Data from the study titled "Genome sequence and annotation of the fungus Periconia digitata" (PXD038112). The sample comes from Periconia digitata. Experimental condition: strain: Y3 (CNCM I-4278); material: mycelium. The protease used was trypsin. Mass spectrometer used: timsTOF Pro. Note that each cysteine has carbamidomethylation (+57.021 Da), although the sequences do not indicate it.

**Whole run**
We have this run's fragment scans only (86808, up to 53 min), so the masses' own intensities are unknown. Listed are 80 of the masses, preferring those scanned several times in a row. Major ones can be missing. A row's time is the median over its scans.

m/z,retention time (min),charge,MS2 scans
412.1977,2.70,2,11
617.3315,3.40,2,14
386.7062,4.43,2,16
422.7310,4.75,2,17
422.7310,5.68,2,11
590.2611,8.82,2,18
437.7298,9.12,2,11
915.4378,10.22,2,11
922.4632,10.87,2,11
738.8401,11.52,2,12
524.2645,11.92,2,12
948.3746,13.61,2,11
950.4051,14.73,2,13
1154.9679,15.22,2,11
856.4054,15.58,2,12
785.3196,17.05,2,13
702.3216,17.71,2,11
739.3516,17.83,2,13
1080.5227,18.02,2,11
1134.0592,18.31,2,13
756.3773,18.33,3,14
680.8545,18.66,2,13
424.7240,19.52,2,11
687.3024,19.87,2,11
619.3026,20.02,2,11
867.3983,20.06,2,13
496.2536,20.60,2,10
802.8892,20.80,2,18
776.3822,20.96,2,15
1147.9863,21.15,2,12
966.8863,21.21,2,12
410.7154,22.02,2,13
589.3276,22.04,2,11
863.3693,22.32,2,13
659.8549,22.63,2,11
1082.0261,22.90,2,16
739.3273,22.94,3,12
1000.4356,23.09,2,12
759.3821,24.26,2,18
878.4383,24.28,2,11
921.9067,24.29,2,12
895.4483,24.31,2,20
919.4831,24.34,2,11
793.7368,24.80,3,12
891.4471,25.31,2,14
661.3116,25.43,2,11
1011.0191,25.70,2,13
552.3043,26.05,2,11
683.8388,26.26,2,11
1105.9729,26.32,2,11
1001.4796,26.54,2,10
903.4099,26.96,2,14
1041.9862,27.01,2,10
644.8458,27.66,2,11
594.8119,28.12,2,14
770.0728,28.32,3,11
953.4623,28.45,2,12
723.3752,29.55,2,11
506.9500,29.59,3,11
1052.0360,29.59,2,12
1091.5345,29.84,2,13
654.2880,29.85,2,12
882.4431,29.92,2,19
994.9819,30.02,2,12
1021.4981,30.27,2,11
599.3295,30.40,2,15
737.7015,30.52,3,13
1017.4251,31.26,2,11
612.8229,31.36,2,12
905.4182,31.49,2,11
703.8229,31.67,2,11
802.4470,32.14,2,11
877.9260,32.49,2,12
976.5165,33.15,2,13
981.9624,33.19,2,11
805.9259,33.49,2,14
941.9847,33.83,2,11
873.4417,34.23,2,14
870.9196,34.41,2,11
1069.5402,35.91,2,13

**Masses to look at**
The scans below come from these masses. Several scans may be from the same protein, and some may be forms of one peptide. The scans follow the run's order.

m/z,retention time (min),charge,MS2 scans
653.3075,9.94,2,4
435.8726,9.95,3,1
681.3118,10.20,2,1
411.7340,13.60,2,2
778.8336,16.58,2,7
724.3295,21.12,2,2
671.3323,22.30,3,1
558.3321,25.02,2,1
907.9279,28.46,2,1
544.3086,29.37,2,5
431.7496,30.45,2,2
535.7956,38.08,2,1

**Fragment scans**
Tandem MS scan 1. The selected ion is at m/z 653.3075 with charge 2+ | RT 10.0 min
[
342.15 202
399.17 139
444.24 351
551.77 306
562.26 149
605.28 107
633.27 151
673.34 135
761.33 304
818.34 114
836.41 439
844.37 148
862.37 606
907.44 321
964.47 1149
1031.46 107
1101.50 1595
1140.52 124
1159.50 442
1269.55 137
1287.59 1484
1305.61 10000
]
Proposed peptides: {"FGHGAYQTPAEK": "confident"}
From: Large ribosomal subunit protein uL3 (PDIGIT_LOCUS4578, A0A9W4XGY6)
What each peak is: 342.15 (b3) | 399.17 (b4) | 444.24 (y4) | 605.28 (a6) | 633.27 (b6) | 673.34 (y6) | 761.33 (b7) | 836.41 (y7) | 844.37 (b8-H2O) | 862.37 (b8) | 907.44 (y8) | 964.47 (y9) | 1140.52 (y11-H2O) | 1159.50 (b11) | 1305.61 (precursor)

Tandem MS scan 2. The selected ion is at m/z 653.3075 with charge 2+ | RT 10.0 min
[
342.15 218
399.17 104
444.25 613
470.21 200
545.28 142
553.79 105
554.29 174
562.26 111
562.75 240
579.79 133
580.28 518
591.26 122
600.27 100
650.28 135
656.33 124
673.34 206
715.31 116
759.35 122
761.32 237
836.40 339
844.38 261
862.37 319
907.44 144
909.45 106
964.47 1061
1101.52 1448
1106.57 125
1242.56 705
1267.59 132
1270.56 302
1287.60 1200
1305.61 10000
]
Same precursor as scan 1 and at about the same time. Recurring here: scan 1's b4, b7, b8, y4, y6, y7, y8 and y9.
Proposed peptides: {"FGHGAYQTPAEK": "confident"}
From: Large ribosomal subunit protein uL3 (PDIGIT_LOCUS4578, A0A9W4XGY6)
What each peak is: 342.15 (b3) | 399.17 (b4) | 444.25 (y4) | 470.21 (b5) | 545.28 (y5) | 673.34 (y6) | 761.32 (b7) | 836.40 (y7) | 844.38 (b8-H2O) | 862.37 (b8) | 907.44 (y8) | 964.47 (y9) | 1101.52 (y10) | 1305.61 (precursor)

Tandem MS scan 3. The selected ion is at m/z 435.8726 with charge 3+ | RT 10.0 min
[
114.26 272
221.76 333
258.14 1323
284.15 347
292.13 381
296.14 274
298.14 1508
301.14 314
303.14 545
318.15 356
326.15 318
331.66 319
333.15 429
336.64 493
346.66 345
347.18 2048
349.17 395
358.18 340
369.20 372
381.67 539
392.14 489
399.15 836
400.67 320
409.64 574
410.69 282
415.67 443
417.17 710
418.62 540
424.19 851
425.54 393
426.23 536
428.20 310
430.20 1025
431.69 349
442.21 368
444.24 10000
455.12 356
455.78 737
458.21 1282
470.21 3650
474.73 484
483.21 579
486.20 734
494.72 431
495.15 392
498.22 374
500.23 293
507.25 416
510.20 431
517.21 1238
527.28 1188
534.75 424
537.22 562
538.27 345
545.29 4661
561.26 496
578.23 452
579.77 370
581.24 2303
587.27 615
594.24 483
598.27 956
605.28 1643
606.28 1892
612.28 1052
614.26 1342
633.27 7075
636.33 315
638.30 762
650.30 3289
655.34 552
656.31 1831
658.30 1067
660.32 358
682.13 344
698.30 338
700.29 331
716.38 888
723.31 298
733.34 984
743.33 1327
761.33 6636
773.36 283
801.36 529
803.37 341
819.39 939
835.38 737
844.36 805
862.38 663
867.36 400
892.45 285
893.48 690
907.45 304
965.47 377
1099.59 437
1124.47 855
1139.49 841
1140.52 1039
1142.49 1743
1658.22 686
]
The same neutral mass as scan 1, in a different charge state and at about the same time. The peaks in common include scan 1's b6, b7, b8, y4 and y8.
Proposed peptides: {"FGHGAYQTPAEK": "confident"}
From: Large ribosomal subunit protein uL3 (PDIGIT_LOCUS4578, A0A9W4XGY6)
What each peak is: 258.14 (y2-H2O) | 292.13 (internal YQ) | 298.14 (internal PAE) | 347.18 (y3) | 426.23 (y4-H2O) | 430.20 (precursor-NH3^3+) | 431.69 (b8^2+) | 444.24 (y4) | 470.21 (b5) | 527.28 (y5-H2O) | 545.29 (y5) | 579.77 (y11^2+) | 605.28 (a6) | 633.27 (b6) | 655.34 (y6-H2O) | 656.31 (y6-NH3) | 733.34 (a7) | 743.33 (b7-H2O) | 761.33 (b7) | 819.39 (y7-NH3) | 844.36 (b8-H2O) | 862.38 (b8) | 907.45 (y8) | 1140.52 (y11-H2O) | 1142.49 (b11-NH3)

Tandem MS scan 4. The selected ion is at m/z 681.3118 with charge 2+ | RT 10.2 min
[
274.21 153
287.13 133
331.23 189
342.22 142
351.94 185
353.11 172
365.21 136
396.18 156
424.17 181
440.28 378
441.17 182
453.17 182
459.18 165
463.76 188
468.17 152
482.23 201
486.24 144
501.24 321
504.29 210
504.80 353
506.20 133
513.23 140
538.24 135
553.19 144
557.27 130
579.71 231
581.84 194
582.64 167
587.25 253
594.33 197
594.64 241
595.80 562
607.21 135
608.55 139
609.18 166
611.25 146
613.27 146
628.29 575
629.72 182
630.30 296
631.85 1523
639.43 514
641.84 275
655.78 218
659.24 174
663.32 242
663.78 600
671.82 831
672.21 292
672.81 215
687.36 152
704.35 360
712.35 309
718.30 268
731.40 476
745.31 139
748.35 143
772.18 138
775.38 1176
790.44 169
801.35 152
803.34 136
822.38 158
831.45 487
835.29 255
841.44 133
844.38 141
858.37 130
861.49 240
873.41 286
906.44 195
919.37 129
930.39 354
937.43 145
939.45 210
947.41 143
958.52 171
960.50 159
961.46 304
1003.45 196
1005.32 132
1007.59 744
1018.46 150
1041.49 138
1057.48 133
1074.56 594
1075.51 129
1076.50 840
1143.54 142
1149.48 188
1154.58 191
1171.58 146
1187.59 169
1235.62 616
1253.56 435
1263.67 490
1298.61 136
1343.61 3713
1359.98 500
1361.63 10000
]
Proposed peptides: {"QASNGEASDVEVR": "probable"}
From: Ribokinase (PDIGIT_LOCUS2552, A0A9W4U5R7)
What each peak is: 441.17 (b5-NH3) | 538.24 (y10^2+) | 587.25 (b6) | 672.81 (precursor-NH3^2+) | 704.35 (y6) | 745.31 (b8) | 775.38 (y7) | 961.46 (y9) | 1057.48 (y10-H2O) | 1075.51 (y10) | 1361.63 (precursor)

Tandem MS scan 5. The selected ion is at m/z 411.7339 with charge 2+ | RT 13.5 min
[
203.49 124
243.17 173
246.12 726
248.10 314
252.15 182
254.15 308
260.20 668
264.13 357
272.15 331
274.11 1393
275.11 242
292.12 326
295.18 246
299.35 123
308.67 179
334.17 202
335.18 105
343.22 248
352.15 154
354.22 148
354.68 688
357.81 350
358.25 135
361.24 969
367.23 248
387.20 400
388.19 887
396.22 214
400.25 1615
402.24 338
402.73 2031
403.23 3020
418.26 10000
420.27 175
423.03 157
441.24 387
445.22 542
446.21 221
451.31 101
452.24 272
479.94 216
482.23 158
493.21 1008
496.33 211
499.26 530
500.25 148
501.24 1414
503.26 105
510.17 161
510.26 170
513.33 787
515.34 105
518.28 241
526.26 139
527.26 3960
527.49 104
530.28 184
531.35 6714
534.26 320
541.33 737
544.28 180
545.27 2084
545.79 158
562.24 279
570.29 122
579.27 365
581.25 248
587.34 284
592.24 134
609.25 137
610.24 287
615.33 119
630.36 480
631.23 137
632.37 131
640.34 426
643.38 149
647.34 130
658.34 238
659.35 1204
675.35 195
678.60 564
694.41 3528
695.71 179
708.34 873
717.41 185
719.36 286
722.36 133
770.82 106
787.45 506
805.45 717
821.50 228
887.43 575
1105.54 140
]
Proposed peptides: {"QYIGTLK": "probable"}
From: Large ribosomal subunit protein uL3 (PDIGIT_LOCUS4578, A0A9W4XGY6)
What each peak is: 243.17 (y2-NH3) | 260.20 (y2) | 264.13 (a2) | 292.12 (b2) | 361.24 (y3) | 387.20 (b3-H2O) | 388.19 (b3-NH3) | 400.25 (y4-H2O) | 402.73 (precursor-H2O^2+) | 403.23 (precursor-NH3^2+) | 418.26 (y4) | 513.33 (y5-H2O) | 531.35 (y5) | 545.27 (b5-H2O) | 658.34 (b6-H2O) | 694.41 (y6)

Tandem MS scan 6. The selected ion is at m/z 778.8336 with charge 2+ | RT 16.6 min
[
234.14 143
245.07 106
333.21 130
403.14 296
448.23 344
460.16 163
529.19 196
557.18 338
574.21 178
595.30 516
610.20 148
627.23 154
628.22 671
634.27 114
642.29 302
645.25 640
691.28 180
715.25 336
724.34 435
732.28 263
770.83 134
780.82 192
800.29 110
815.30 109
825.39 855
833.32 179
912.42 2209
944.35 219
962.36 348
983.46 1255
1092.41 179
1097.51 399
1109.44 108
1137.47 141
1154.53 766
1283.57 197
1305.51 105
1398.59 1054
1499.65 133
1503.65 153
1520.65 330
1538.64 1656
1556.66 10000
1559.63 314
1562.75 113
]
Proposed peptides: {"GTDEGNASTEFDVSK": "confident"}
From: Large ribosomal subunit protein uL3 (PDIGIT_LOCUS4578, A0A9W4XGY6)
What each peak is: 234.14 (y2) | 245.07 (internal DE) | 333.21 (y3) | 403.14 (b4) | 448.23 (y4) | 460.16 (b5) | 557.18 (b6-NH3) | 574.21 (b6) | 595.30 (y5) | 627.23 (b7-H2O) | 628.22 (b7-NH3) | 642.29 (y12^2+) | 645.25 (b7) | 691.28 (y13-NH3^2+) | 715.25 (b8-NH3) | 724.34 (y6) | 732.28 (b8) | 815.30 (b9-H2O) | 825.39 (y7) | 833.32 (b9) | 912.42 (y8) | 944.35 (b10-H2O) | 962.36 (b10) | 983.46 (y9) | 1092.41 (b11-NH3) | 1097.51 (y10) | 1109.44 (b11) | 1154.53 (y11) | 1283.57 (y12) | 1305.51 (b13-H2O) | 1398.59 (y13) | 1499.65 (y14) | 1556.66 (precursor)

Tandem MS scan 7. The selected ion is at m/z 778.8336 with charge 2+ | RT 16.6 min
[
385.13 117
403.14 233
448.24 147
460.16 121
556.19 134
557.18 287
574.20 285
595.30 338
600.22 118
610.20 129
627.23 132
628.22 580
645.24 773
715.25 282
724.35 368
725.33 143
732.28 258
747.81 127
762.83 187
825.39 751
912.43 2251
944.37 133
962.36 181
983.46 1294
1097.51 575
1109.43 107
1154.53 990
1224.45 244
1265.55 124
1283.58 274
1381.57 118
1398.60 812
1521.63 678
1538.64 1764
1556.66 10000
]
The same precursor as scan 6 and at about the same time. Shared peaks include scan 6's y6, y7, y8, y9, y10, y11, y12 and y13.
Proposed peptides: {"GTDEGNASTEFDVSK": "confident"}
From: Large ribosomal subunit protein uL3 (PDIGIT_LOCUS4578, A0A9W4XGY6)
What each peak is: 385.13 (b4-H2O) | 403.14 (b4) | 448.24 (y4) | 460.16 (b5) | 556.19 (b6-H2O) | 557.18 (b6-NH3) | 574.20 (b6) | 595.30 (y5) | 627.23 (b7-H2O) | 628.22 (b7-NH3) | 645.24 (b7) | 715.25 (b8-NH3) | 724.35 (y6) | 732.28 (b8) | 825.39 (y7) | 912.43 (y8) | 944.37 (b10-H2O) | 962.36 (b10) | 983.46 (y9) | 1097.51 (y10) | 1109.43 (b11) | 1154.53 (y11) | 1224.45 (b12) | 1265.55 (y12-H2O) | 1283.58 (y12) | 1381.57 (y13-NH3) | 1398.60 (y13) | 1556.66 (precursor)

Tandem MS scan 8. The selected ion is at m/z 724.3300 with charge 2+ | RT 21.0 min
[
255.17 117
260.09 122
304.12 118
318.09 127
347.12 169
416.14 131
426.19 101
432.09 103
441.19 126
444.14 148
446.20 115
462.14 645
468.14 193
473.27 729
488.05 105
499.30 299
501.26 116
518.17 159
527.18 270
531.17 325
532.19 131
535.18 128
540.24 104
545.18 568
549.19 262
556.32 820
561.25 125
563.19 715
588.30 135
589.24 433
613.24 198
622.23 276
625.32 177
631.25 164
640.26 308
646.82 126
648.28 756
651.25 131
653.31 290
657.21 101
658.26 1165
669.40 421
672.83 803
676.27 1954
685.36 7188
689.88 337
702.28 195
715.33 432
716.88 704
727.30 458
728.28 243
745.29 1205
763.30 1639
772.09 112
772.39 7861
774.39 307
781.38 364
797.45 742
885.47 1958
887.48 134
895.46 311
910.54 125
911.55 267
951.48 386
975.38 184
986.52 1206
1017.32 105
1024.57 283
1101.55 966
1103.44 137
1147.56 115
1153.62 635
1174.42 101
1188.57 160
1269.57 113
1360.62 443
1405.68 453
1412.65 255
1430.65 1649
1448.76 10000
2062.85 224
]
Proposed peptides: {"SGDSDTLSPDGALGR": "confident"}
From: Protein Zds1 C-terminal domain-containing protein (PDIGIT_LOCUS4833, A0A9W4U9G0)
What each peak is: 260.09 (b3) | 318.09 (internal DSD) | 347.12 (b4) | 444.14 (b5-H2O) | 462.14 (b5) | 473.27 (y5) | 545.18 (b6-H2O) | 563.19 (b6) | 588.30 (y6) | 648.28 (a7) | 658.26 (b7-H2O) | 676.27 (b7) | 685.36 (y7) | 715.33 (precursor-H2O^2+) | 745.29 (b8-H2O) | 763.30 (b8) | 772.39 (y8) | 885.47 (y9) | 975.38 (b10) | 986.52 (y10) | 1101.55 (y11) | 1103.44 (b12) | 1188.57 (y12) | 1360.62 (y14)

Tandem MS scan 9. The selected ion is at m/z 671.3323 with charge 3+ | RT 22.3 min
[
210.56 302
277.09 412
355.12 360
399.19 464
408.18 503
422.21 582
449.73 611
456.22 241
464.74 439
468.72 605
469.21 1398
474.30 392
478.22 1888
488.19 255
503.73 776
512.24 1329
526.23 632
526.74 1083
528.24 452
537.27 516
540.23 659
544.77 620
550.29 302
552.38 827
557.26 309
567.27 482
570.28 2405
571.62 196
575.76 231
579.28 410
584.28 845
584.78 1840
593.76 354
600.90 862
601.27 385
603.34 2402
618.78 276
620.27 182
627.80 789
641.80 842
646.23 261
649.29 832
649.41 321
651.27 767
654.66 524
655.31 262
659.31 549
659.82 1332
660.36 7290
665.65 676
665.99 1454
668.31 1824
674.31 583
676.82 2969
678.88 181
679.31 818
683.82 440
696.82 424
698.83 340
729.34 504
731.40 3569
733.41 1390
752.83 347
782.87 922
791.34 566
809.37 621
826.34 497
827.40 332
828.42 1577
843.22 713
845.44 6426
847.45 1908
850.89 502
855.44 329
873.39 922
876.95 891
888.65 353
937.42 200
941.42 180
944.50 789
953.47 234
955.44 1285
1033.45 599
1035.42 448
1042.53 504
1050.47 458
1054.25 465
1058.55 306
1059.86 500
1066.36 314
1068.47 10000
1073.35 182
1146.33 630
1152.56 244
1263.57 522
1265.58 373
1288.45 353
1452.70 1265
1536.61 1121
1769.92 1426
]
Proposed peptides: {"EIANHNFQNVNAGEIVSR": "probable"}
From: ethanolamine-phosphate cytidylyltransferase (PDIGIT_LOCUS11080, A0A9W4UL39)
What each peak is: 456.22 (internal QNVN) | 468.72 (b8-H2O^2+) | 469.21 (b8-NH3^2+) | 474.30 (y4) | 526.23 (b9-NH3^2+) | 575.76 (b10-NH3^2+) | 584.28 (b10^2+) | 603.34 (y5) | 660.36 (y6) | 665.65 (precursor-NH3^3+) | 668.31 (b12-NH3^2+) | 676.82 (b12^2+) | 679.31 (b6) | 696.82 (b13-NH3^2+) | 731.40 (y7) | 809.37 (b7-NH3) | 828.42 (y8-NH3) | 845.44 (y8) | 937.42 (b8-NH3) | 944.50 (y9) | 1050.47 (b9-H2O) | 1058.55 (y10) | 1068.47 (b9) | 1263.57 (b11-H2O)

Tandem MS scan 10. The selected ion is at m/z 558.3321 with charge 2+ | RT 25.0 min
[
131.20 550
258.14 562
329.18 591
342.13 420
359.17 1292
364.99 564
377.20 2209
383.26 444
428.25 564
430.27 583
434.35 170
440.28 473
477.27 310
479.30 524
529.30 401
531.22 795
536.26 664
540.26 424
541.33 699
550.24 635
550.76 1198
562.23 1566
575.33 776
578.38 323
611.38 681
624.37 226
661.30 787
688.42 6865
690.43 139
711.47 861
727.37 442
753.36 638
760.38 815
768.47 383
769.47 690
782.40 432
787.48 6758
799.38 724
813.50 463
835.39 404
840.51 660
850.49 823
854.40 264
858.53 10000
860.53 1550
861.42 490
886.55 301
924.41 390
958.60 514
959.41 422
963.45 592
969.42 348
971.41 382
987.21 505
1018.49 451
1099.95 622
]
Proposed peptides: {"TGVAVIVVETK": "confident"}
From: Ribokinase (PDIGIT_LOCUS2552, A0A9W4U5R7)
What each peak is: 258.14 (b3) | 329.18 (b4) | 377.20 (y3) | 383.26 (internal VAVI) | 428.25 (b5) | 479.30 (y9^2+) | 541.33 (b6) | 575.33 (y5) | 688.42 (y6) | 769.47 (y7-H2O) | 787.48 (y7) | 840.51 (y8-H2O) | 850.49 (b9-H2O) | 858.53 (y8)

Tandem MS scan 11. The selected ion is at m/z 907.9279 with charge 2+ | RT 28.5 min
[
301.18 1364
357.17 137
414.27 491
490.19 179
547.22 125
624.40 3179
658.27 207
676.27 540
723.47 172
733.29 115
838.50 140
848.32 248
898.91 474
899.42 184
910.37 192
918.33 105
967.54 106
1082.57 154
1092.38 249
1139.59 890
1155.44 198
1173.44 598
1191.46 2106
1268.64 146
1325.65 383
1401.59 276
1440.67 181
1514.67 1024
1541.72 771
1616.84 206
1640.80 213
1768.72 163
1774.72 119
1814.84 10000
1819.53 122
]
Proposed peptides: {"SSVTDGEGDEDVPILPGK": "confident"}
From: Protein Zds1 C-terminal domain-containing protein (PDIGIT_LOCUS4833, A0A9W4U9G0)
What each peak is: 301.18 (y3) | 357.17 (b4-H2O) | 414.27 (y4) | 547.22 (b6) | 624.40 (y6) | 658.27 (b7-H2O) | 676.27 (b7) | 723.47 (y7) | 733.29 (b8) | 838.50 (y8) | 848.32 (b9) | 898.91 (precursor-H2O^2+) | 899.42 (precursor-NH3^2+) | 967.54 (y9) | 1082.57 (y10) | 1092.38 (b11) | 1139.59 (y11) | 1173.44 (b12-H2O) | 1191.46 (b12) | 1268.64 (y12) | 1325.65 (y13) | 1401.59 (b14) | 1440.67 (y14) | 1514.67 (b15) | 1541.72 (y15) | 1640.80 (y16) | 1814.84 (precursor)

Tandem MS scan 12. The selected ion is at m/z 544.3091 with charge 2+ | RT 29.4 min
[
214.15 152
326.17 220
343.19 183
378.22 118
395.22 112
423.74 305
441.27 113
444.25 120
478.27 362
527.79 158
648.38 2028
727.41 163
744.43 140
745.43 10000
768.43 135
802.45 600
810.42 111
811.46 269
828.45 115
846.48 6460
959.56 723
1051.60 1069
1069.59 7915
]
Proposed peptides: {"QITPLGGFVR": "confident"}
From: Large ribosomal subunit protein uL3 (PDIGIT_LOCUS4578, A0A9W4XGY6)
What each peak is: 214.15 (a2) | 326.17 (b3-NH3) | 343.19 (b3) | 423.74 (y8^2+) | 478.27 (y4) | 648.38 (y6) | 745.43 (y7) | 846.48 (y8) | 959.56 (y9)

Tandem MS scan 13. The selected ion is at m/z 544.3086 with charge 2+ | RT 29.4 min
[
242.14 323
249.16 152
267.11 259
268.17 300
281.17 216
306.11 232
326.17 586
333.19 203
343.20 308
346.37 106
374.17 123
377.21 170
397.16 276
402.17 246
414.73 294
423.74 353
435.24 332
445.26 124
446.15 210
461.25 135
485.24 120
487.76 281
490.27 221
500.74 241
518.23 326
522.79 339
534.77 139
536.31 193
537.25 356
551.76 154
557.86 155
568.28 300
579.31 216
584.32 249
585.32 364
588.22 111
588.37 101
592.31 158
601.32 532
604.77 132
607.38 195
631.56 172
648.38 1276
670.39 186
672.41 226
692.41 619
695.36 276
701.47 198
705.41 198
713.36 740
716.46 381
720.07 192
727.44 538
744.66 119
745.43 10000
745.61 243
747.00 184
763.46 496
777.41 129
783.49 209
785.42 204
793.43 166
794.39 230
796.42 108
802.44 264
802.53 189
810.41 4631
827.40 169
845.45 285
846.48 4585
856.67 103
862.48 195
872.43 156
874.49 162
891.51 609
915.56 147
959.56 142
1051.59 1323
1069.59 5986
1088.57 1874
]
Same precursor as scan 12 and at about the same time. Recurring here: that scan's b3, y6, y7, y8, y8^2+ and y9.
Proposed peptides: {"QITPLGGFVR": "probable"}
From: Large ribosomal subunit protein uL3 (PDIGIT_LOCUS4578, A0A9W4XGY6)
What each peak is: 268.17 (internal PLG) | 326.17 (b3-NH3) | 343.20 (b3) | 414.73 (y8-H2O^2+) | 423.74 (y8^2+) | 461.25 (y4-NH3) | 536.31 (b5-NH3) | 648.38 (y6) | 745.43 (y7) | 796.42 (b8-H2O) | 846.48 (y8) | 959.56 (y9)

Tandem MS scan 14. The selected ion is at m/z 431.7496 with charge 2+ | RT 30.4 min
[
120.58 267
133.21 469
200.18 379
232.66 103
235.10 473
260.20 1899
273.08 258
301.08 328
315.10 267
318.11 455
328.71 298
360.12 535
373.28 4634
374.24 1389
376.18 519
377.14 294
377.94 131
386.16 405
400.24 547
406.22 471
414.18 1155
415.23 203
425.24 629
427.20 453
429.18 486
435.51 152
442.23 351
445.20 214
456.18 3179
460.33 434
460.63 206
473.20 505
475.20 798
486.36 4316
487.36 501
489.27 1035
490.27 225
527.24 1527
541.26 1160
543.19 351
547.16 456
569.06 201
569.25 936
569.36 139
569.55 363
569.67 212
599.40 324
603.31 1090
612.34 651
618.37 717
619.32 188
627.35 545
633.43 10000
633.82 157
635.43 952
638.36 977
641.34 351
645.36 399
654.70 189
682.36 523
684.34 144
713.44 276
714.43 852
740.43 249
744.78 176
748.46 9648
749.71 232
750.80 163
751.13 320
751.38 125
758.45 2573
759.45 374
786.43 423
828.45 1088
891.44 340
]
Proposed peptides: {"NDFLLIK": "confident"}
From: Large ribosomal subunit protein uL3 (PDIGIT_LOCUS4578, A0A9W4XGY6)
What each peak is: 260.20 (y2) | 360.12 (b3-NH3) | 373.28 (y3) | 377.14 (b3) | 473.20 (b4-NH3) | 486.36 (y4) | 489.27 (internal DFLL) | 603.31 (b5) | 633.43 (y5) | 748.46 (y6)

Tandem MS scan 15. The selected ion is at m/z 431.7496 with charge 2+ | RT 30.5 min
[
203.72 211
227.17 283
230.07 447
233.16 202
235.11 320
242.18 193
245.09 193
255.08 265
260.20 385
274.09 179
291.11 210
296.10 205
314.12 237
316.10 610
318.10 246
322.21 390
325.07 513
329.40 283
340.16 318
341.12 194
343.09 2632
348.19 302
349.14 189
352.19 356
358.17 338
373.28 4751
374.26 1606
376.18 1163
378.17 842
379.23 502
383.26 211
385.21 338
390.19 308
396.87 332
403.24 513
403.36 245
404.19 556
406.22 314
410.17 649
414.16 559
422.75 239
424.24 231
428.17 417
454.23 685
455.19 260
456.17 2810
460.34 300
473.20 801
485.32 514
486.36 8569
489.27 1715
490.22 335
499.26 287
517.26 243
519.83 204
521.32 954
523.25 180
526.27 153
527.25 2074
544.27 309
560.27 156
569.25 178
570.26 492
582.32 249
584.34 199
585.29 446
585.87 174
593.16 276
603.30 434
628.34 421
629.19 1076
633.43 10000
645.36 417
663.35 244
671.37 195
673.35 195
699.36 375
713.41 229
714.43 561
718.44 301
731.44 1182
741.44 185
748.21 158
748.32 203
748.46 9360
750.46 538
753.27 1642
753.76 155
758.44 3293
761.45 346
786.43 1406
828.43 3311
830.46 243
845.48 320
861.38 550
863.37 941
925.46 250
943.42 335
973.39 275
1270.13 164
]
Same precursor as scan 14 and at about the same time. The peaks in common include scan 14's b5, y2, y3, y4, y5 and y6.
Proposed peptides: {"NDFLLIK": "confident"}
From: Large ribosomal subunit protein uL3 (PDIGIT_LOCUS4578, A0A9W4XGY6)
What each peak is: 227.17 (internal LL) | 230.07 (b2) | 242.18 (y2-H2O) | 260.20 (y2) | 349.14 (a3) | 373.28 (y3) | 376.18 (internal DFL) | 422.75 (precursor-H2O^2+) | 473.20 (b4-NH3) | 486.36 (y4) | 489.27 (internal DFLL) | 490.22 (b4) | 585.29 (b5-H2O) | 603.30 (b5) | 633.43 (y5) | 699.36 (b6-NH3) | 731.44 (y6-NH3) | 748.46 (y6)

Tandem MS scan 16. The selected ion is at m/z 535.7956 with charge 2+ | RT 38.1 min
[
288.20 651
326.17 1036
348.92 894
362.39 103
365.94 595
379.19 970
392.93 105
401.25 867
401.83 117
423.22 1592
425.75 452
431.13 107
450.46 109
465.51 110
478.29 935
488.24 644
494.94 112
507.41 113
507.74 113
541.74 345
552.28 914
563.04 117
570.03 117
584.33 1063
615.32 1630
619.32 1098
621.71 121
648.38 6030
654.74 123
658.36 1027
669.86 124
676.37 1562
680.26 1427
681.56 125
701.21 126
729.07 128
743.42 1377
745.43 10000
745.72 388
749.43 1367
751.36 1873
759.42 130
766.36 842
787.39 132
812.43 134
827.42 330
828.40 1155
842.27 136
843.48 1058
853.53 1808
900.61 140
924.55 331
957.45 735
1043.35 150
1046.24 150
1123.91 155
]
Proposed peptides: {"(pyro)-QITPLGGFVR": "unlikely"}
From: Large ribosomal subunit protein uL3 (PDIGIT_LOCUS4578, A0A9W4XGY6), if the peptide is right
What each peak is: 326.17 (b3) | 423.22 (b4) | 648.38 (y6) | 745.43 (y7)

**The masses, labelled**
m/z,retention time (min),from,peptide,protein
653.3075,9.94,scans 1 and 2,FGHGAYQTPAEK,Large ribosomal subunit protein uL3 (A0A9W4XGY6)
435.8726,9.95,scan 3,FGHGAYQTPAEK,Large ribosomal subunit protein uL3 (A0A9W4XGY6)
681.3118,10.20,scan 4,QASNGEASDVEVR,Ribokinase (A0A9W4U5R7)
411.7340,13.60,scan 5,QYIGTLK,Large ribosomal subunit protein uL3 (A0A9W4XGY6)
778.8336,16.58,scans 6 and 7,GTDEGNASTEFDVSK,Large ribosomal subunit protein uL3 (A0A9W4XGY6)
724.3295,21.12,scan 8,SGDSDTLSPDGALGR,Protein Zds1 C-terminal domain-containing protein (A0A9W4U9G0)
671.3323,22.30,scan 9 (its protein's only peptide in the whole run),EIANHNFQNVNAGEIVSR,ethanolamine-phosphate cytidylyltransferase (A0A9W4UL39) (rests on one peptide)
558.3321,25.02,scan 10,TGVAVIVVETK,Ribokinase (A0A9W4U5R7)
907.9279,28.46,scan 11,SSVTDGEGDEDVPILPGK,Protein Zds1 C-terminal domain-containing protein (A0A9W4U9G0)
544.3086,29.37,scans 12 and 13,QITPLGGFVR,Large ribosomal subunit protein uL3 (A0A9W4XGY6)
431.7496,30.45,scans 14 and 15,NDFLLIK,Large ribosomal subunit protein uL3 (A0A9W4XGY6)
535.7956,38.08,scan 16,(pyro)-QITPLGGFVR (only a guess),"Large ribosomal subunit protein uL3 (A0A9W4XGY6), if the peptide is right"

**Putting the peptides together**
- Scans 1, 2, 3, 5, 6, 7, 12, 13, 14 and 15: 5 peptides of Large ribosomal subunit protein uL3 (PDIGIT_LOCUS4578, A0A9W4XGY6). These scans cover residues 289-303, 305-314, 320-326, 366-377 and 379-385 of its 391 residues. Scan 16 may belong here too.
- Scans 4 and 10: 2 peptides of Ribokinase (PDIGIT_LOCUS2552, A0A9W4U5R7). These scans cover residues 61-73 and 109-119 of its 326 residues.
- Scans 8 and 11: 2 peptides of Protein Zds1 C-terminal domain-containing protein (PDIGIT_LOCUS4833, A0A9W4U9G0). These scans cover residues 240-254 and 327-344 of its 942 residues.